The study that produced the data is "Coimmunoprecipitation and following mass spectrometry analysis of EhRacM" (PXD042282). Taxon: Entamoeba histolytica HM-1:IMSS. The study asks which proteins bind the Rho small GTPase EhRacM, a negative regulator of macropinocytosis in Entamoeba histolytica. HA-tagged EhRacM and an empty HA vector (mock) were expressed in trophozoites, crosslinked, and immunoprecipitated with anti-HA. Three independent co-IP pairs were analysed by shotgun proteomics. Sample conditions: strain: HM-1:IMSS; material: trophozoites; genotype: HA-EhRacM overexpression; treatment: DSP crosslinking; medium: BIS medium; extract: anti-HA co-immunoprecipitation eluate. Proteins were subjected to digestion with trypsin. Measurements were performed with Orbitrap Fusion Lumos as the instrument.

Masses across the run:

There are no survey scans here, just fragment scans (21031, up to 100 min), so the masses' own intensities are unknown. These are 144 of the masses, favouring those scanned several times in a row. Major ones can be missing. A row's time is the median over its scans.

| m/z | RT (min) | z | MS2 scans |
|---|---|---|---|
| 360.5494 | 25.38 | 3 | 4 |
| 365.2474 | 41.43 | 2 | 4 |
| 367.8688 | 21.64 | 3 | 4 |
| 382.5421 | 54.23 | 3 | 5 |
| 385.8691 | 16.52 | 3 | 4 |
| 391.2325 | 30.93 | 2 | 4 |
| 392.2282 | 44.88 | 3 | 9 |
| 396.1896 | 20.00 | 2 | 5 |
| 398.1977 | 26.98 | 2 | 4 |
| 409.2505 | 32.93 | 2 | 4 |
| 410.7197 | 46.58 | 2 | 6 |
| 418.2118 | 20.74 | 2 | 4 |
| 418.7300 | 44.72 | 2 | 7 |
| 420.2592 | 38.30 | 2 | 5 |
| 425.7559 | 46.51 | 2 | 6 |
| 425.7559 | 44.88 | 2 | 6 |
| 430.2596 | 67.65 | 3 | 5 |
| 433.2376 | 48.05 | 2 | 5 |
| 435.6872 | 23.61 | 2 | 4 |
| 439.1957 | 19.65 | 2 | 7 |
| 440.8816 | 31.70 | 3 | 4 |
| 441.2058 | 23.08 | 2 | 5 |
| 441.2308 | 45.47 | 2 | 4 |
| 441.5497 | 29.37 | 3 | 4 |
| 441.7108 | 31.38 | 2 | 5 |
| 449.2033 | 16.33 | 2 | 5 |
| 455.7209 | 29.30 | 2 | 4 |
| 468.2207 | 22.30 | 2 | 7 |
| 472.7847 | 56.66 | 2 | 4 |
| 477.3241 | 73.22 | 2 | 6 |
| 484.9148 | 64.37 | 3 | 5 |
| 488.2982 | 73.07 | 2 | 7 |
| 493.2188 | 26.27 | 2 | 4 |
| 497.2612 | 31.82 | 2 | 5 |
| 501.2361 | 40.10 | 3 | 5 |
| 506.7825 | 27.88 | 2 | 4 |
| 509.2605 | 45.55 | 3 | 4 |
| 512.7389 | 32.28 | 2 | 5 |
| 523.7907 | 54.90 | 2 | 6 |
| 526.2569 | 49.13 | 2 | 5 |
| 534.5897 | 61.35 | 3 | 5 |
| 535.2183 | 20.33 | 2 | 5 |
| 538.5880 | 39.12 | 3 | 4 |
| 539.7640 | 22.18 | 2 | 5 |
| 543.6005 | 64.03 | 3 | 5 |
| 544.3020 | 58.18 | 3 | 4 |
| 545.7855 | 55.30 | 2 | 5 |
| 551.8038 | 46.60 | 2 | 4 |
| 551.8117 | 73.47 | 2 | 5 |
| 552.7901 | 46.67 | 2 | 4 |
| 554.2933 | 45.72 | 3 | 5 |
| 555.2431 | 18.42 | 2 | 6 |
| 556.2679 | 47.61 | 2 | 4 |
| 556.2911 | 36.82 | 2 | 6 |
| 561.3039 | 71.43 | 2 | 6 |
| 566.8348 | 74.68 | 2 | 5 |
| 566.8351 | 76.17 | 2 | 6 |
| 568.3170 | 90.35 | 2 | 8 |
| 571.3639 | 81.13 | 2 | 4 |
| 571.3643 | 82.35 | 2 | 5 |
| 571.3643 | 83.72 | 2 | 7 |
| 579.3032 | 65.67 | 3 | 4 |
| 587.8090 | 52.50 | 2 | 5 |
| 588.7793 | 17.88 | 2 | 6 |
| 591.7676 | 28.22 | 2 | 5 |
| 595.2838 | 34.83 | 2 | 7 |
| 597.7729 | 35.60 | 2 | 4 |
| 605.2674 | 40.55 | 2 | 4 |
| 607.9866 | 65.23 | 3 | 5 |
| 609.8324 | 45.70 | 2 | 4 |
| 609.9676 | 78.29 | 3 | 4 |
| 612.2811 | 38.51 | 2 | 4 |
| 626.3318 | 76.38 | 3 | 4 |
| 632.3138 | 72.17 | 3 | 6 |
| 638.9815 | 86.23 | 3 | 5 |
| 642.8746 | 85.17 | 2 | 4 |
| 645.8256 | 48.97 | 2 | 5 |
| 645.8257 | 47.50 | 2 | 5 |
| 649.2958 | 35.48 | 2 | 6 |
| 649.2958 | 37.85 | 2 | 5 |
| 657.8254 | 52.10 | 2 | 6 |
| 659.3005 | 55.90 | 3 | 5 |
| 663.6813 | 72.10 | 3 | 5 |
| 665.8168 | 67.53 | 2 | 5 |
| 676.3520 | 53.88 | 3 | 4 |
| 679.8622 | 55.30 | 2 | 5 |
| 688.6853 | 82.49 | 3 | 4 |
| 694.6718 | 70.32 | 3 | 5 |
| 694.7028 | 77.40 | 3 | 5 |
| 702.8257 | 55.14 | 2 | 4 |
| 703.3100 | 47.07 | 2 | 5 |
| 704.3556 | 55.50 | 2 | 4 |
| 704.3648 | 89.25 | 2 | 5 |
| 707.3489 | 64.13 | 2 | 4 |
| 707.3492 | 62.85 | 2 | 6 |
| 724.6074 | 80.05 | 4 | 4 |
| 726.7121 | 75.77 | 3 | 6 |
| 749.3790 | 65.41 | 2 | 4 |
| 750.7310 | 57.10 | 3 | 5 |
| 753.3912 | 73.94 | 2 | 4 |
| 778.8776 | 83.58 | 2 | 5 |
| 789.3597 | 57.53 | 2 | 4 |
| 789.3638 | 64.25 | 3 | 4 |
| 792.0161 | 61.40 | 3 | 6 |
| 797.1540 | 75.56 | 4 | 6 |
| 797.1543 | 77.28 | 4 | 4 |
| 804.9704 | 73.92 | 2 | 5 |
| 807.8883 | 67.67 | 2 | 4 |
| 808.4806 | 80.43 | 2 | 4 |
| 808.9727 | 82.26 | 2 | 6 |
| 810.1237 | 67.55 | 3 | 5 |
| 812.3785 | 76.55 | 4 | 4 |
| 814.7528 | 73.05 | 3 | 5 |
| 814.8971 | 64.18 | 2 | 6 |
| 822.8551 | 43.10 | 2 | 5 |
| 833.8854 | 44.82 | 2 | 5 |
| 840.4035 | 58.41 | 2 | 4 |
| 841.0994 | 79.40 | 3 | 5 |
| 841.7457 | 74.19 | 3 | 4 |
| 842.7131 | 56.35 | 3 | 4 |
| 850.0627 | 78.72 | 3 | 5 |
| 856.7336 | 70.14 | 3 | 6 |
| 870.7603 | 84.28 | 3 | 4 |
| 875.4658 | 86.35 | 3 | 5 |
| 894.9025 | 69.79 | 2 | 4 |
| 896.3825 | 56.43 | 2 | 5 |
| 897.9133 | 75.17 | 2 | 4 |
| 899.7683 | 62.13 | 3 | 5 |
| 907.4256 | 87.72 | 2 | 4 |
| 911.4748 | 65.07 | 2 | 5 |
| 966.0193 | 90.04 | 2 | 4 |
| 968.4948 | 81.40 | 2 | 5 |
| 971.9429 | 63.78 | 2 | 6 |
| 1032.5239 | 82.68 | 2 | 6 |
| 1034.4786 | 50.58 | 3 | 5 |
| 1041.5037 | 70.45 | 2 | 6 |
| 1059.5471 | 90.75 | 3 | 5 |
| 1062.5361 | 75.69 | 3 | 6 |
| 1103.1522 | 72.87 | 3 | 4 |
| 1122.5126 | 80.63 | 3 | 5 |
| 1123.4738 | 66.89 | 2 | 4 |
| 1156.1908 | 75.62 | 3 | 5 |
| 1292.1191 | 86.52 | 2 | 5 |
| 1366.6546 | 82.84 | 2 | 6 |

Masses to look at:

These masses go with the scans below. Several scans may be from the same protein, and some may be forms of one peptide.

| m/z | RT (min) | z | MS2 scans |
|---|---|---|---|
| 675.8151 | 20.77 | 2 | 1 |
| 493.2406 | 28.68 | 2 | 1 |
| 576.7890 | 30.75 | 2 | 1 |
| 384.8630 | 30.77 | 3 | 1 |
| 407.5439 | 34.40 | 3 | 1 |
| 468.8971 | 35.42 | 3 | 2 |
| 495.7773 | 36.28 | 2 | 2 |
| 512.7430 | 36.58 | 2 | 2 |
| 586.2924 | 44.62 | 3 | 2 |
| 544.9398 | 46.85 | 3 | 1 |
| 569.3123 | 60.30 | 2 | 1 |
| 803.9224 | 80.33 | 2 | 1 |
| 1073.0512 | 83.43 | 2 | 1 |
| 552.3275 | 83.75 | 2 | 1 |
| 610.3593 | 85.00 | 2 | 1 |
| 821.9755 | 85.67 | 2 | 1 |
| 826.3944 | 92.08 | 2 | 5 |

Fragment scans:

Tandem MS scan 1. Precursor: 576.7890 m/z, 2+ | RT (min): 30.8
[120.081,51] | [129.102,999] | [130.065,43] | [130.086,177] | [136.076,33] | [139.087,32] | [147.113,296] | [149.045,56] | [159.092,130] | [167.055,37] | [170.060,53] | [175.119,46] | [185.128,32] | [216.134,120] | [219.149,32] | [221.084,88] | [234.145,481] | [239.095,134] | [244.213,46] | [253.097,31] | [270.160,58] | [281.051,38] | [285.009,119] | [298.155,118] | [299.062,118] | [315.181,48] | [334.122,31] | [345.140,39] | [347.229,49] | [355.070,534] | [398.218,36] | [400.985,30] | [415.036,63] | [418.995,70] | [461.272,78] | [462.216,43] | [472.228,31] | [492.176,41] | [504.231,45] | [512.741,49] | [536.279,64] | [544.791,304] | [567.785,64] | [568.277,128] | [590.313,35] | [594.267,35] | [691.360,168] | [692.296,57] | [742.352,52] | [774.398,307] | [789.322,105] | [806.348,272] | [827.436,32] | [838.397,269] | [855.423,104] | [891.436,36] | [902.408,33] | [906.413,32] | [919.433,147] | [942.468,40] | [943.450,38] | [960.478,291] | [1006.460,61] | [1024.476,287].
Fragment ions: [(147.113, "y1 +K"), (234.145, "y2 +S"), (347.229, "y3 +I"), (461.272, "y4 +N"), (590.313, "y5 +E"), (691.360, "y6 +T"), (838.397, "y7 +M[Oxidation]"), (1024.476, "y8 +W"), (512.741, "y8++"), (315.181, "b2 +KW"), (462.216, "b3 +M[Oxidation]"), (806.348, "b6 +TEN"), (919.433, "b7 +I"), (1006.460, "b8 +S"), (129.102, "y1-H2O"), (130.086, "y1-NH3"), (216.134, "y2-H2O"), (774.398, "y7-CH4SO"), (960.478, "y8-CH4SO"), (504.231, "y8-NH3++"), (298.155, "b2-NH3"), (398.218, "b3-CH4SO"), (742.352, "b6-CH4SO"), (789.322, "b6-NH3"), (902.408, "b7-NH3"), (942.468, "b8-CH4SO"), (891.436, "a7"), (544.791, "precursor-CH4SO++"), (567.785, "precursor-H2O++"), (568.277, "precursor-NH3++"), (334.122, "WM[Oxidation] internal"), (345.140, "TEN internal"), (492.176, "M[Oxidation]TEN internal"), (159.092, "immonium W")]
Top candidate: KWM[Oxidation]TENISK
Reliability: 99%
Runners-up: n/a
Protein: Triosephosphate isomerase (TPI, O02611)

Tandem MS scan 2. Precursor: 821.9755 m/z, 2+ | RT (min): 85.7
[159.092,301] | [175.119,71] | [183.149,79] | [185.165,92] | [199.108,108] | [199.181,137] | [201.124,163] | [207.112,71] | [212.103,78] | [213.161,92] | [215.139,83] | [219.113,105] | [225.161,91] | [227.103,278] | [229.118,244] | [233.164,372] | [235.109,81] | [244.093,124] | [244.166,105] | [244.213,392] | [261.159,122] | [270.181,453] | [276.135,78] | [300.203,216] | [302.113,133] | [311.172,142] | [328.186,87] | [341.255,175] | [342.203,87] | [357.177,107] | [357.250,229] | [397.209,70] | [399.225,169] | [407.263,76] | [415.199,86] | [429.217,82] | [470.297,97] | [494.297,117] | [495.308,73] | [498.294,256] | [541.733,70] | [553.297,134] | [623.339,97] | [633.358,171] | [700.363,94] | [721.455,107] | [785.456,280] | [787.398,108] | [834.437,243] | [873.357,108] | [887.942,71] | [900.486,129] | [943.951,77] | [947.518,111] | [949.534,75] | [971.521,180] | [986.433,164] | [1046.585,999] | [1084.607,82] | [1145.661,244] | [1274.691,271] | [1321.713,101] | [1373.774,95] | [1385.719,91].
Fragment ions: [(494.297, "y4"), (623.339, "y5 +E"), (949.534, "y8 +NVI"), (1046.585, "y9 +P"), (1145.661, "y10 +V"), (1274.691, "y11 +E"), (1373.774, "y12 +V"), (270.181, "b3 +VGL"), (498.294, "b5 +VE"), (470.297, "a5"), (311.172, "VPN internal"), (328.186, "VEV internal"), (342.203, "LVE internal"), (399.225, "GLVE internal"), (553.297, "PNVIE internal"), (700.363, "PNVIEF internal")]
Top candidate: VGLVEVPNVIEFSLK
Reliability: 99%
Runners-up: n/a
Protein: Eukaryotic translation initiation factor 4 gamma, putative (EHI_044930, C4LTB2)

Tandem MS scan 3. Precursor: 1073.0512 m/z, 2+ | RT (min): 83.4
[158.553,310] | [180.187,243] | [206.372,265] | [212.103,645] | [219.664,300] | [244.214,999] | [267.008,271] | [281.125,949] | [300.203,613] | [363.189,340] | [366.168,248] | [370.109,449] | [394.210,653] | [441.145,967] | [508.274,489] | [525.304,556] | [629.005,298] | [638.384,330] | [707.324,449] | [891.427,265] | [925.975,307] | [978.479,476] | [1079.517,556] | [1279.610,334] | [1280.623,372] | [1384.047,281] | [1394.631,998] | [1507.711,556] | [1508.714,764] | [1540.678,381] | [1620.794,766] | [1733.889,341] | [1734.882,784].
Fragment ions: [(363.189, "y3 +SEK"), (707.324, "y6 +DTQ"), (891.427, "y8 +AL"), (978.479, "y9 +S"), (1079.517, "y10 +T"), (1279.610, "y12 +EA"), (1394.631, "y13 +D"), (1507.711, "y14 +L"), (1620.794, "y15 +L"), (1733.889, "y16 +L"), (212.103, "b2 +NP"), (525.304, "b5 +SIL"), (638.384, "b6 +L"), (281.125, "b3-H2O"), (394.210, "b4-H2O"), (508.274, "b5-NH3"), (1280.623, "y12 isotope"), (1508.714, "y14 isotope")]
Top candidate: NPSILLLDEATSALDTQSEK
Reliability: 99%
Runners-up: n/a
Protein: Multidrug resistance protein 1 (MDR1, P16875)

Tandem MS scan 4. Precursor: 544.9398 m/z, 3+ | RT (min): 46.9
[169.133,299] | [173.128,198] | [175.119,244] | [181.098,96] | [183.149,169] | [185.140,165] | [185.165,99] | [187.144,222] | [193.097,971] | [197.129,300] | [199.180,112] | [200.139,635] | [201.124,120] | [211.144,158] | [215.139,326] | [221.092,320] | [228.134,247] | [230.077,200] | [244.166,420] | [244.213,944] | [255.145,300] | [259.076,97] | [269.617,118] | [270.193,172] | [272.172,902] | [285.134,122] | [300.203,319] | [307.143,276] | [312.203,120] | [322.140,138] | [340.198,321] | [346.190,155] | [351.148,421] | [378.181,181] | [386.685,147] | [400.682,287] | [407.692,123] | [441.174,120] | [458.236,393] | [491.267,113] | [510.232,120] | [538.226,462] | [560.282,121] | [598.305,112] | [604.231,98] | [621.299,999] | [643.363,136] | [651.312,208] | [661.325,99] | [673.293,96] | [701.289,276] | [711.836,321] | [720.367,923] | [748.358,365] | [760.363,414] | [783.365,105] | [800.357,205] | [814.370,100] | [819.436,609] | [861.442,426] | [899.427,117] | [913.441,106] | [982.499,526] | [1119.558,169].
Fragment ions: [(175.119, "y1 +R"), (272.172, "y2 +P"), (458.236, "y4 +GE"), (621.299, "y5 +Y"), (720.367, "y6 +V"), (819.436, "y7 +V"), (982.499, "y8 +Y"), (1119.558, "y9 +H"), (560.282, "y9++"), (711.836, "y12++ +SSE"), (760.363, "y13++ +P"), (211.144, "b2 +LP"), (651.312, "b6"), (814.370, "b7 +Y"), (407.692, "b7++"), (913.441, "b8 +V"), (255.145, "y2-NH3"), (183.149, "a2"), (441.174, "SSEH internal"), (538.226, "PSSEH internal"), (701.289, "PSSEHY internal")]
Top candidate: LPSSEHYVVYGEPR
Reliability: 99%
Runners-up: n/a
Protein: Eukaryotic translation initiation factor 4 gamma, putative (EHI_044930, C4LTB2)

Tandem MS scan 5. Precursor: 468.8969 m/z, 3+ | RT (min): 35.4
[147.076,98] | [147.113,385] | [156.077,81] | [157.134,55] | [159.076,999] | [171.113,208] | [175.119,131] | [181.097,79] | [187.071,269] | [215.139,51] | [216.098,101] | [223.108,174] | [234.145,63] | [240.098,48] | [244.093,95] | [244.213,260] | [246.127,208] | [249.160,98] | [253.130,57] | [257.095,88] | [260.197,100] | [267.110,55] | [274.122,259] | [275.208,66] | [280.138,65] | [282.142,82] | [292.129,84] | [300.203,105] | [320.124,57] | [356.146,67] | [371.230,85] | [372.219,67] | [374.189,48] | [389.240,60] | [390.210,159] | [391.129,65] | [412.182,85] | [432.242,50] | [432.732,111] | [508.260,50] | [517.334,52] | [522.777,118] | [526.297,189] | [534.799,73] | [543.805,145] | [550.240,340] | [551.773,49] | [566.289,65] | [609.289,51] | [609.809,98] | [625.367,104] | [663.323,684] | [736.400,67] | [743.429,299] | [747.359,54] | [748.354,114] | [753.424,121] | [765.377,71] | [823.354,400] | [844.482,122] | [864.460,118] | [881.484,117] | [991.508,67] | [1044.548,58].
Fragment ions: [(147.113, "y1 +K"), (260.197, "y2 +L"), (389.240, "y3 +E"), (526.297, "y4 +H"), (625.367, "y5 +V"), (753.424, "y6 +Q"), (881.484, "y7 +Q"), (1044.548, "y8 +Y"), (522.777, "y8++"), (566.289, "y9++ +S"), (609.809, "y10++ +S"), (187.071, "b2 +DA"), (371.230, "y3-H2O"), (736.400, "y6-NH3"), (864.460, "y7-NH3"), (432.242, "y7-H2O++"), (432.732, "y7-NH3++"), (159.076, "a2")]
Top candidate: DASSYQQVHELK
Reliability: 99%
Runners-up: n/a
Protein: proton-translocating NAD(P)(+) transhydrogenase (EHI_055400, B1N4I3)

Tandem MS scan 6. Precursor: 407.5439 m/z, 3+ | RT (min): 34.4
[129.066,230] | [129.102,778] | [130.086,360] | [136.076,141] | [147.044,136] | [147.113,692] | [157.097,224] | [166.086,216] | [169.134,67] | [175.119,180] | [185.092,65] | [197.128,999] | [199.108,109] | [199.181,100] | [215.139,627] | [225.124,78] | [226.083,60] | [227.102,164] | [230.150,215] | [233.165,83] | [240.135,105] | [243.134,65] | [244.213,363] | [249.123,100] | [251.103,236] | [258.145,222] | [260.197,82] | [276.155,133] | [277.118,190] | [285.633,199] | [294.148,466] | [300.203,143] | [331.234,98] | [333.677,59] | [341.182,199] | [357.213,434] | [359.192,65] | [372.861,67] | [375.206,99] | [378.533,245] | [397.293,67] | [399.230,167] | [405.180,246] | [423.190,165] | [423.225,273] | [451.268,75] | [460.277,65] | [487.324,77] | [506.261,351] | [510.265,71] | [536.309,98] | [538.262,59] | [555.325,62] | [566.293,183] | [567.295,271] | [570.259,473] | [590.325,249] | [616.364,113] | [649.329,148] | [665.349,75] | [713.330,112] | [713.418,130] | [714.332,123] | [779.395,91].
Fragment ions: [(147.113, "y1 +K"), (276.155, "y2 +E"), (423.225, "y3 +F"), (536.309, "y4 +L"), (665.349, "y5 +E"), (779.395, "y6 +N"), (567.295, "y9++ +PEK"), (378.533, "y9+++"), (185.092, "b2 +SP"), (129.102, "y1-H2O"), (130.086, "y1-NH3"), (258.145, "y2-H2O"), (538.262, "b5-H2O"), (157.097, "a2")]
Top candidate: SPEKNELFEK
Reliability: 99%
Runners-up: n/a
Protein: Smr domain-containing protein (EHI_158100, C4M2C9)

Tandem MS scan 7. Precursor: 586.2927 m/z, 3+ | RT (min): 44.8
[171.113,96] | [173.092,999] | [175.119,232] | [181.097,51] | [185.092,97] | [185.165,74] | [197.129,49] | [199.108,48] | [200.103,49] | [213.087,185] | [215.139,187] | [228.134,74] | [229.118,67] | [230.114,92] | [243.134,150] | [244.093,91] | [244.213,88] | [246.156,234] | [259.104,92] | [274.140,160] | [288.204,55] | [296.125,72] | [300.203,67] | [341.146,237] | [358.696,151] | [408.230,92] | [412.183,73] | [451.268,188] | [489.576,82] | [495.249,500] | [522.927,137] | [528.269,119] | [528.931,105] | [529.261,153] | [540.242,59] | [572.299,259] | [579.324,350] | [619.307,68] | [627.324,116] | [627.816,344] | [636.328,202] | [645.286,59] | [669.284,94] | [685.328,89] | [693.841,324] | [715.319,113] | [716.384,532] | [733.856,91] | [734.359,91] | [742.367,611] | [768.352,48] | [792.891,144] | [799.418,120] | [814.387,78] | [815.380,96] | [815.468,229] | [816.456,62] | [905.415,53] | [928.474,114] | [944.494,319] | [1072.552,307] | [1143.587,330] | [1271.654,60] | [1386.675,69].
Fragment ions: [(175.119, "y1 +R"), (288.204, "y2 +I"), (451.268, "y3 +Y"), (579.324, "y4 +Q"), (716.384, "y5 +H"), (358.696, "y5++"), (408.230, "y6++ +V"), (944.494, "y7 +E"), (1072.552, "y8 +Q"), (1143.587, "y9 +A"), (572.299, "y9++"), (1271.654, "y10 +Q"), (636.328, "y10++"), (1386.675, "y11 +D"), (693.841, "y11++"), (742.367, "y12++ +P"), (495.249, "y12+++"), (792.891, "y13++ +T"), (528.931, "y13+++"), (173.092, "b2 +TA"), (274.140, "b3 +T"), (528.269, "y8-NH3++"), (627.324, "y10-H2O++"), (627.816, "y10-NH3++"), (733.856, "y12-NH3++"), (645.286, "b12-NH3++"), (171.113, "TP-CO internal"), (181.097, "TP-H2O internal"), (185.092, "PD-CO internal"), (199.108, "TP internal"), (200.103, "QA internal"), (213.087, "PD internal"), (229.118, "EV internal"), (244.093, "DQ internal"), (341.146, "PDQ internal"), (412.183, "PDQA internal"), (540.242, "PDQAQ internal"), (669.284, "PDQAQE internal"), (529.261, "y13+++ isotope"), (734.359, "y12-NH3++ isotope")]
Top candidate: TATPDQAQEVHQYIR
Reliability: 99%
Runners-up: n/a
Protein: Triosephosphate isomerase (TPI, O02611)

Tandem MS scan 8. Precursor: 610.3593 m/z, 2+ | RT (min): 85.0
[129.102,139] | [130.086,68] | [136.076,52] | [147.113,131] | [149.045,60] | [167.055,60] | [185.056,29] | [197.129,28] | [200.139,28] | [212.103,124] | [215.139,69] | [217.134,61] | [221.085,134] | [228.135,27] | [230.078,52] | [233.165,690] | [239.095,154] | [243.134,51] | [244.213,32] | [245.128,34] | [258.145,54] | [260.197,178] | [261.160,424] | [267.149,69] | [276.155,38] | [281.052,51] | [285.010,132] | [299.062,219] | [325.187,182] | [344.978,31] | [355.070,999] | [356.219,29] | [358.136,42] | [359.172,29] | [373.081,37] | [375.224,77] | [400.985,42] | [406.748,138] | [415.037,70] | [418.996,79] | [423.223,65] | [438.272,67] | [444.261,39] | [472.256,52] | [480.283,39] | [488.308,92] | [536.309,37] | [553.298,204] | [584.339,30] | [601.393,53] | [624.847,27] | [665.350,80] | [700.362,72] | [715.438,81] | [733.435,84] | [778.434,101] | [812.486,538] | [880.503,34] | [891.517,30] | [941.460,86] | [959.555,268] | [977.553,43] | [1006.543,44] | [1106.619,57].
Fragment ions: [(147.113, "y1 +K"), (260.197, "y2 +L"), (375.224, "y3 +D"), (488.308, "y4 +I"), (601.393, "y5 +I"), (715.438, "y6 +N"), (812.486, "y7 +P"), (406.748, "y7++"), (959.555, "y8 +F"), (480.283, "y8++"), (1106.619, "y9 +F"), (261.160, "b2 +IF"), (129.102, "y1-H2O"), (130.086, "y1-NH3"), (233.165, "a2"), (325.187, "PNI internal"), (359.172, "FPN internal"), (438.272, "PNII internal"), (472.256, "FPNI internal"), (553.298, "PNIID internal")]
Top candidate: IFFPNIIDLK
Reliability: 99%
Runners-up: n/a
Protein: poly(A)-specific ribonuclease (EHI_048150, A0A8U0WP31)
Likely interfering peptide: DNQLLNKDILELFEK (3+), giving b2 230.078, y2 276.155, b3 358.136, y3 423.223, y4 536.309, y5 665.350, y6 778.434, y7 891.517, y8 1006.543

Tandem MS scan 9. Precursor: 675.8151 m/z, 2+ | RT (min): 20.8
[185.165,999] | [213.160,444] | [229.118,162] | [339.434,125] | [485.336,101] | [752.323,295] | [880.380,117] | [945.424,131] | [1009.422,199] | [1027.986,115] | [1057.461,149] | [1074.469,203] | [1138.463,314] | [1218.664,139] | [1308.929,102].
Fragment ions: [(752.323, "y6"), (880.380, "y7 +Q"), (1009.422, "y8 +E"), (1138.463, "y9 +E"), (213.160, "b2 +IV"), (945.424, "y8-CH4SO"), (1074.469, "y9-CH4SO"), (185.165, "a2"), (229.118, "VE internal")]
Top candidate: IVEEQTEM[Oxidation]NNK
Reliability: 90%
Runners-up: n/a
Protein: Uncharacterized protein (EHI_193430, C4M4U7)

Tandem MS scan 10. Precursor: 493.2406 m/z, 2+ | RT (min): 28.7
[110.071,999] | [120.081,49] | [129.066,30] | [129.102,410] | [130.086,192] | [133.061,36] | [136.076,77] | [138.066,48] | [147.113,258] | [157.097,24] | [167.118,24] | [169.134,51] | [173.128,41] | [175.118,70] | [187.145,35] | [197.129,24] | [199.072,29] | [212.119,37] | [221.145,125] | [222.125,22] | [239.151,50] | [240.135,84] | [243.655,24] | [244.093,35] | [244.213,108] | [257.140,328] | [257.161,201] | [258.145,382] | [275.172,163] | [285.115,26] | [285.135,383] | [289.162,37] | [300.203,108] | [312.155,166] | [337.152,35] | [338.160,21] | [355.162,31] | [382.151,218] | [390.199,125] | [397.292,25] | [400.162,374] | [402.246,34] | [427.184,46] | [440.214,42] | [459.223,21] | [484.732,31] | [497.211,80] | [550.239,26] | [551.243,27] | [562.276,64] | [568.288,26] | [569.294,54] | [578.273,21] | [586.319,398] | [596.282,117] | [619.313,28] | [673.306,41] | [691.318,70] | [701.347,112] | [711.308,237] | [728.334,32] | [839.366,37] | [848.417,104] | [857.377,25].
Fragment ions: [(147.113, "y1 +K"), (275.172, "y2 +Q"), (390.199, "y3 +D"), (586.319, "y5 +PV"), (701.347, "y6 +D"), (848.417, "y7 +F"), (285.135, "b2 +HF"), (400.162, "b3 +D"), (497.211, "b4 +P"), (596.282, "b5 +V"), (711.308, "b6 +D"), (839.366, "b7 +Q"), (129.102, "y1-H2O"), (130.086, "y1-NH3"), (257.161, "y2-H2O"), (258.145, "y2-NH3"), (569.294, "y5-NH3"), (382.151, "b3-H2O"), (578.273, "b5-H2O"), (257.140, "a2"), (568.288, "a5"), (484.732, "precursor-NH3++"), (169.134, "PV-CO internal"), (197.129, "PV internal"), (244.093, "DQ internal"), (312.155, "DPV internal"), (427.184, "DPVD internal"), (440.214, "PVDQ internal"), (459.223, "FDPV internal"), (110.071, "immonium H"), (120.081, "immonium F")]
Top candidate: HFDPVDQK
Reliability: 99%
Runners-up: n/a
Protein: Smr domain-containing protein (EHI_158100, C4M2C9)

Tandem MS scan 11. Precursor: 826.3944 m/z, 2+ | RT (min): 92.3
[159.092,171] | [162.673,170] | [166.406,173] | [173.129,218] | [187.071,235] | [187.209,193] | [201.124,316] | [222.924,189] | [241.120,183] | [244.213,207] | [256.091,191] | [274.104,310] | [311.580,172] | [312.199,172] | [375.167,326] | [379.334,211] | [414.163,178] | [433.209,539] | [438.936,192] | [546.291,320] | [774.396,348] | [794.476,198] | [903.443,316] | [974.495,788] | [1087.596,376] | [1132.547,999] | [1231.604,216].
Fragment ions: [(974.495, "b8"), (159.092, "immonium W")]
Top candidate: GYYPRHLSQC[Carbamidomethyl]GWK
Reliability: 40%
Runners-up: n/a
Protein: Uncharacterized protein (EHI_192820, B1N4D2), if the peptide is right

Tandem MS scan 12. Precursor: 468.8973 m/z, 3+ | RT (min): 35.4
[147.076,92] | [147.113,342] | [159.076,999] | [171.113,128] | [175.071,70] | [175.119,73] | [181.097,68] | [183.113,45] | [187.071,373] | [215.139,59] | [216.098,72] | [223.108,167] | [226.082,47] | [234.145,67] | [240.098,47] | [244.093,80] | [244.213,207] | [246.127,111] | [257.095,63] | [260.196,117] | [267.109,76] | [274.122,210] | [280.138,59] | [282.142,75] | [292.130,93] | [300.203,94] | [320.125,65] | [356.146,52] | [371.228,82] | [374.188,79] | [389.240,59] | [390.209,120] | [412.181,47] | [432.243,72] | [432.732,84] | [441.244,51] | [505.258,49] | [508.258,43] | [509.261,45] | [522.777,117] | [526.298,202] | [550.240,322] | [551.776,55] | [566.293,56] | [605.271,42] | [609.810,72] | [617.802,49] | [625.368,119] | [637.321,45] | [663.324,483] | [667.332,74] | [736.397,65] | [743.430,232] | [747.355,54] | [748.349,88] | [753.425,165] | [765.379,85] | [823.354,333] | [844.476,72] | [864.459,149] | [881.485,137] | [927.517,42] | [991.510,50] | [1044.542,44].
Same precursor as scan 5 and at about the same time. Shared peaks include that scan's y4, y5, y6, y7, y8, y8++, y9++ and y10++.
Fragment ions: [(147.113, "y1 +K"), (260.196, "y2 +L"), (389.240, "y3 +E"), (526.298, "y4 +H"), (625.368, "y5 +V"), (753.425, "y6 +Q"), (881.485, "y7 +Q"), (441.244, "y7++"), (1044.542, "y8 +Y"), (522.777, "y8++"), (566.293, "y9++ +S"), (609.810, "y10++ +S"), (187.071, "b2 +DA"), (371.228, "y3-H2O"), (736.397, "y6-NH3"), (864.459, "y7-NH3"), (432.243, "y7-H2O++"), (432.732, "y7-NH3++"), (159.076, "a2"), (147.076, "SS-CO internal"), (175.071, "SS internal"), (267.109, "HE internal"), (292.130, "YQ internal")]
Top candidate: DASSYQQVHELK
Reliability: 99%
Runners-up: n/a
Protein: proton-translocating NAD(P)(+) transhydrogenase (EHI_055400, B1N4I3)

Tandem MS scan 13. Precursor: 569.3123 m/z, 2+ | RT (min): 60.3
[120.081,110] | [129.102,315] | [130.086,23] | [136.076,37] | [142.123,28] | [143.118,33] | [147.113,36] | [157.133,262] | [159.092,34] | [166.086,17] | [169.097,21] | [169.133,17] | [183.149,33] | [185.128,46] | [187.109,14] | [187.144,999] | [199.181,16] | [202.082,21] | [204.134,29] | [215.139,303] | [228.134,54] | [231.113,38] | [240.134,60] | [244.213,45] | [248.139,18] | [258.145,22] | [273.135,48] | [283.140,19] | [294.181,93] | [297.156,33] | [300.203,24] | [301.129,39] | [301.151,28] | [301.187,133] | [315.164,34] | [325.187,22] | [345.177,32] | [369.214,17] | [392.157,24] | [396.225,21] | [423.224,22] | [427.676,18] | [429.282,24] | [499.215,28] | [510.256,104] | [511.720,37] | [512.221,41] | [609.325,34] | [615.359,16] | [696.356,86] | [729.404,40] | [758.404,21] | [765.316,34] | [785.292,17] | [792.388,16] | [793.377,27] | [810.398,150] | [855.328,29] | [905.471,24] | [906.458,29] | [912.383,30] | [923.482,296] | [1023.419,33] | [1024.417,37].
Fragment ions: [(166.086, "y1 +F"), (294.181, "y2 +K"), (423.224, "y3 +E"), (510.256, "y4 +S"), (609.325, "y5 +V"), (696.356, "y6 +S"), (810.398, "y7 +N"), (923.482, "y8 +I"), (215.139, "b2 +TI"), (792.388, "y7-H2O"), (793.377, "y7-NH3"), (905.471, "y8-H2O"), (906.458, "y8-NH3"), (187.144, "a2"), (169.097, "SV-H2O internal"), (187.109, "SV internal"), (202.082, "NS internal"), (228.134, "IN internal"), (240.134, "EK-H2O internal"), (258.145, "EK internal"), (283.140, "NSV-H2O internal"), (297.156, "INS-H2O internal"), (301.151, "NSV internal"), (315.164, "INS internal"), (345.177, "SEK internal"), (120.081, "immonium F")]
Top candidate: TIINSVSEKF
Reliability: 99%
Runners-up: n/a
Protein: Triosephosphate isomerase (TPI, O02611)

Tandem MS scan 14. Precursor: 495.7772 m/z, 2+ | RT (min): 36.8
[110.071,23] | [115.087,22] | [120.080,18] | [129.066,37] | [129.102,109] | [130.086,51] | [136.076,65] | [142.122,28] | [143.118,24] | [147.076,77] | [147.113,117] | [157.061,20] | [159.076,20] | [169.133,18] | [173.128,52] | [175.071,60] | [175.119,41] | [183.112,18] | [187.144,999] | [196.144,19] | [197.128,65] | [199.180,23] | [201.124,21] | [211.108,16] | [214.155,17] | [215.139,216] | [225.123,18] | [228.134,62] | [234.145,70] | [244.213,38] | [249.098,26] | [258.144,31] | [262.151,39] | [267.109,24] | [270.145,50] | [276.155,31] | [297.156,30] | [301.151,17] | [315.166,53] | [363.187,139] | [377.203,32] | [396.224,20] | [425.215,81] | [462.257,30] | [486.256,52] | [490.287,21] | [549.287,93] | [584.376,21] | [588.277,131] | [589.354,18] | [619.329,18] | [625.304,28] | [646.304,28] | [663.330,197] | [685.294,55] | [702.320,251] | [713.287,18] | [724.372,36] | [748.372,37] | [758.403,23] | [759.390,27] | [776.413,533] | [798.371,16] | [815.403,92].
Relative to scan 13, this peptide measures about 147.07 Da lighter. Shared peaks include that scan's b2. Shifted by that mass: scan 13's y2 to 147.113 (y1 here), y3 to 276.155 (y2 here), y4 to 363.187 (y3 here), y5 to 462.257 (y4 here), y6 to 549.287 (y5 here).
Fragment ions: [(147.113, "y1 +K"), (276.155, "y2 +E"), (363.187, "y3 +S"), (462.257, "y4 +V"), (549.287, "y5 +S"), (663.330, "y6 +N"), (776.413, "y7 +I"), (215.139, "b2 +TI"), (129.102, "y1-H2O"), (130.086, "y1-NH3"), (258.144, "y2-H2O"), (646.304, "y6-NH3"), (758.403, "y7-H2O"), (759.390, "y7-NH3"), (197.128, "b2-H2O"), (187.144, "a2"), (228.134, "IN internal"), (297.156, "INS-H2O internal"), (301.151, "NSV internal"), (315.166, "INS internal")]
Top candidate: TIINSVSEK
Reliability: 99%
Runners-up: n/a
Protein: Triosephosphate isomerase (TPI, O02611)
Likely interfering peptide: SSLNYYSR (2+), giving b2 175.071, y1 175.119, y2 262.151, y3 425.215, y4 588.277, y5 702.320, y6 815.403

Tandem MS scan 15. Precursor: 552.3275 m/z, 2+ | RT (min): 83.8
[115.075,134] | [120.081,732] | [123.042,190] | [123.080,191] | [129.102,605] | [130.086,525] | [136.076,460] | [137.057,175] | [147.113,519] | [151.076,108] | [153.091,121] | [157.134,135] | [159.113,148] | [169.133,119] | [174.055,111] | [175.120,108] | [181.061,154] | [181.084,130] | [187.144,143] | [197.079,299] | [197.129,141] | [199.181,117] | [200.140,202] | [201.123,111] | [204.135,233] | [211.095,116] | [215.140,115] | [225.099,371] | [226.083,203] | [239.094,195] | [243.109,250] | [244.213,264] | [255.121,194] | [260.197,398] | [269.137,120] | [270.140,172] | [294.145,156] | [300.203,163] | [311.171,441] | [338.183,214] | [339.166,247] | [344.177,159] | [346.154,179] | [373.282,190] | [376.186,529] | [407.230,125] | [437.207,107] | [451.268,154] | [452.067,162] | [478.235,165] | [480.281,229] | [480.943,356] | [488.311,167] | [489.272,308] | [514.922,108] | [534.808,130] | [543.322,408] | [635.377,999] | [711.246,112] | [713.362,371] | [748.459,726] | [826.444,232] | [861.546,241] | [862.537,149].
Fragment ions: [(147.113, "y1 +K"), (260.197, "y2 +L"), (373.282, "y3 +L"), (488.311, "y4 +D"), (635.377, "y5 +F"), (748.459, "y6 +I"), (861.546, "y7 +I"), (243.109, "b2 +QN"), (129.102, "y1-H2O"), (130.086, "y1-NH3"), (225.099, "b2-H2O"), (226.083, "b2-NH3"), (338.183, "b3-H2O"), (339.166, "b3-NH3"), (451.268, "b4-H2O"), (713.362, "b6-H2O"), (826.444, "b7-H2O"), (543.322, "precursor-H2O++"), (376.186, "IFD internal"), (489.272, "IIFD internal"), (120.081, "immonium F")]
Top candidate: QNIIFDLLK
Reliability: 99%
Runners-up: n/a
Protein: Saposin B-type domain-containing protein (EHI_146810, C4MB36)

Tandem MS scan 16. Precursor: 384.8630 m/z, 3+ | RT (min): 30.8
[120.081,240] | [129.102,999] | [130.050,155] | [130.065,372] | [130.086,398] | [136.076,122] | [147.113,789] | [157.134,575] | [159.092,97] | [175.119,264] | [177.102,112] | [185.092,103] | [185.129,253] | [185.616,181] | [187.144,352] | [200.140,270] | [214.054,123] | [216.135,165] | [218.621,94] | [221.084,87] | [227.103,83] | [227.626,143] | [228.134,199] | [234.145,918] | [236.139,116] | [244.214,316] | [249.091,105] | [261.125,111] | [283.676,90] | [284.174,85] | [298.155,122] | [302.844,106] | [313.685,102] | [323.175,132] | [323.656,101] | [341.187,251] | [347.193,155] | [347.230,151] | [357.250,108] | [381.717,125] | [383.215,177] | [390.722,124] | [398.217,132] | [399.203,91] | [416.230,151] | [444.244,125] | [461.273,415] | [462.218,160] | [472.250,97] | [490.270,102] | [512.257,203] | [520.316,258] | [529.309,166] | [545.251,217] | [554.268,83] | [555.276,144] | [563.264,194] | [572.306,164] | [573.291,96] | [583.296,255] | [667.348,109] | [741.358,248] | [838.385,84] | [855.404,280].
Same neutral mass as scan 1, in a different charge state and at about the same time. Shared peaks include scan 1's b3, y1, y2, y3 and y4.
Fragment ions: [(147.113, "y1 +K"), (234.145, "y2 +S"), (347.230, "y3 +I"), (461.273, "y4 +N"), (462.218, "b3 +KWM[Oxidation]"), (563.264, "b4 +T"), (129.102, "y1-H2O"), (130.086, "y1-NH3"), (216.135, "y2-H2O"), (444.244, "y4-NH3"), (572.306, "y5-H2O"), (573.291, "y5-NH3"), (298.155, "b2-NH3"), (398.217, "b3-CH4SO"), (545.251, "b4-H2O"), (159.092, "immonium W")]
Top candidate: KWM[Oxidation]TENISK
Reliability: 99%
Runners-up: n/a
Protein: Triosephosphate isomerase (TPI, O02611)
Likely interfering peptide: LAINGTAEAHR (3+), giving y1 175.119, b2 185.129, y3 383.215, y4 512.257, y5 583.296, y8 855.404

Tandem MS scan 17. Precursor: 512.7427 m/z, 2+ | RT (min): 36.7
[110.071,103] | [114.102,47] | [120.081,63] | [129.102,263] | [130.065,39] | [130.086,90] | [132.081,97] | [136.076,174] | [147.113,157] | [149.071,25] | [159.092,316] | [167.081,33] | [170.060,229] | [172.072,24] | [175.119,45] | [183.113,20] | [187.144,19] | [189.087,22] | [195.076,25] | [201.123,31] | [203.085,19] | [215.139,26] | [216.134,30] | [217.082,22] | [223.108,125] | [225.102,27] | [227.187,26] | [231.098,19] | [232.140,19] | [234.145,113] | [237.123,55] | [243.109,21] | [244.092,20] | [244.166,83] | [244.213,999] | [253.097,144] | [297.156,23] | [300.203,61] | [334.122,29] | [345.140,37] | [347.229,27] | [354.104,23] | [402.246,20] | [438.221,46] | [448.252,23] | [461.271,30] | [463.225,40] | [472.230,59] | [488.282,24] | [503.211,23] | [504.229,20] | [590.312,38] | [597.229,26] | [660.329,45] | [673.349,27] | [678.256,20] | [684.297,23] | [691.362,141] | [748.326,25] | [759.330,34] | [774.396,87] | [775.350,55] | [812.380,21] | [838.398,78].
Relative to scan 1, this peptide measures about 128.09 Da lighter. The peaks in common include scan 1's y1, y2, y3, y4, y5, y6 and y7. Moved by the same mass: that scan's b3 to 334.122 (b2 here), b6 to 678.256 (b5 here).
Fragment ions: [(147.113, "y1 +K"), (234.145, "y2 +S"), (347.229, "y3 +I"), (461.271, "y4 +N"), (590.312, "y5 +E"), (691.362, "y6 +T"), (838.398, "y7 +M[Oxidation]"), (334.122, "b2 +WM[Oxidation]"), (678.256, "b5 +TEN"), (129.102, "y1-H2O"), (130.086, "y1-NH3"), (216.134, "y2-H2O"), (673.349, "y6-H2O"), (774.396, "y7-CH4SO"), (504.229, "precursor-NH3++"), (345.140, "TEN internal"), (159.092, "immonium W")]
Top candidate: WM[Oxidation]TENISK
Reliability: 99%
Runners-up: n/a
Protein: Triosephosphate isomerase (TPI, O02611)

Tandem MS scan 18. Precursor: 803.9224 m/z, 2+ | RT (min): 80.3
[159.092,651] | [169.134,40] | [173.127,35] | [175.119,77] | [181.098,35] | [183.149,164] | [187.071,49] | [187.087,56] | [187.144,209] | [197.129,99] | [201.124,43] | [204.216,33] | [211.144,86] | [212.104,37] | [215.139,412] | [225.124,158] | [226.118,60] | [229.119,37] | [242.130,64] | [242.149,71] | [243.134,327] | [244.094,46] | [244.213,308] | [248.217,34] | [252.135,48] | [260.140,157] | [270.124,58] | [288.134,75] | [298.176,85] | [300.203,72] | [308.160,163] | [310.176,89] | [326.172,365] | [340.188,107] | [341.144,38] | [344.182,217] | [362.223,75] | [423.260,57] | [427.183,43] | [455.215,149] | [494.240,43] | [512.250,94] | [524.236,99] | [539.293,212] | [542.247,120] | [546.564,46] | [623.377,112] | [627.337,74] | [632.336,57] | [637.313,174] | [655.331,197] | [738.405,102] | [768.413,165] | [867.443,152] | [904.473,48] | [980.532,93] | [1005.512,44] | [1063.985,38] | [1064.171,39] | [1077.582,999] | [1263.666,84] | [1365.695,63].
Fragment ions: [(310.176, "y2 +YK"), (423.260, "y3 +I"), (623.377, "y5 +SI"), (738.405, "y6 +D"), (867.443, "y7 +E"), (980.532, "y8 +I"), (1077.582, "y9 +P"), (539.293, "y9++"), (1263.666, "y10 +W"), (632.336, "y10++"), (243.134, "b2 +EL"), (344.182, "b3 +T"), (225.124, "b2-H2O"), (326.172, "b3-H2O"), (512.250, "b4-H2O"), (215.139, "a2"), (173.127, "SI-CO internal"), (183.149, "PI-CO internal"), (201.124, "SI internal"), (211.144, "PI internal"), (260.140, "TW-CO internal"), (270.124, "TW-H2O internal"), (288.134, "TW internal"), (340.188, "PIE internal"), (455.215, "PIED internal"), (542.247, "PIEDS internal"), (655.331, "PIEDSI internal"), (159.092, "immonium W")]
Top candidate: ELTWPIEDSIIYK
Reliability: 99%
Runners-up: n/a
Protein: Smr domain-containing protein (EHI_158100, C4M2C9)

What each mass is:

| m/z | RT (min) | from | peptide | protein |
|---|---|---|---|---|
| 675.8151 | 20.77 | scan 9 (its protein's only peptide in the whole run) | IVEEQTEM[Oxidation]NNK | Uncharacterized protein (C4M4U7) (rests on one peptide) |
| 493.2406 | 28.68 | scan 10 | HFDPVDQK | Smr domain-containing protein (C4M2C9) |
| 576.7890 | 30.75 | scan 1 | KWM[Oxidation]TENISK | TPI |
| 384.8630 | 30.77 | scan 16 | KWM[Oxidation]TENISK | TPI |
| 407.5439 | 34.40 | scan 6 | SPEKNELFEK | Smr domain-containing protein (C4M2C9) |
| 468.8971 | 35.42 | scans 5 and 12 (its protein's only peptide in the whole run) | DASSYQQVHELK | proton-translocating NAD(P)(+) transhydrogenase (B1N4I3) (rests on one peptide) |
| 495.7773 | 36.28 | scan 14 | TIINSVSEK | TPI |
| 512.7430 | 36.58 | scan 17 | WM[Oxidation]TENISK | TPI |
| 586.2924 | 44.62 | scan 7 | TATPDQAQEVHQYIR | TPI |
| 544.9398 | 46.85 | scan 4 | LPSSEHYVVYGEPR | Eukaryotic translation initiation factor 4 gamma, putative (C4LTB2) |
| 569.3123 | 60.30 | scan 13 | TIINSVSEKF | TPI |
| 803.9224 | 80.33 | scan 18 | ELTWPIEDSIIYK | Smr domain-containing protein (C4M2C9) |
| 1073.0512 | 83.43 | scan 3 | NPSILLLDEATSALDTQSEK | MDR1 |
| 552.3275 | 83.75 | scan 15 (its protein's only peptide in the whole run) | QNIIFDLLK | Saposin B-type domain-containing protein (C4MB36) (rests on one peptide) |
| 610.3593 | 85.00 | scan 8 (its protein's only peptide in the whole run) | IFFPNIIDLK | poly(A)-specific ribonuclease (A0A8U0WP31) (rests on one peptide) |
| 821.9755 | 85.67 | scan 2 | VGLVEVPNVIEFSLK | Eukaryotic translation initiation factor 4 gamma, putative (C4LTB2) |
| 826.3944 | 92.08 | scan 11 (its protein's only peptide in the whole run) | GYYPRHLSQC[Carbamidomethyl]GWK (only a guess) | Uncharacterized protein (B1N4D2), if the peptide is right (rests on one peptide) |

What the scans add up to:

- Scans 1, 7, 13, 14, 16 and 17: 5 peptides of Triosephosphate isomerase (TPI, O02611). These scans cover residues 184-207 and 252-261 of its 261 residues.
- Scans 2 and 4: 2 peptides of Eukaryotic translation initiation factor 4 gamma, putative (EHI_044930, C4LTB2). These scans cover residues 303-317 and 333-346 of its 437 residues.
- Scans 6, 10 and 18: 3 peptides of Smr domain-containing protein (EHI_158100, C4M2C9). These scans cover residues 23-35, 119-126 and 145-154 of its 261 residues.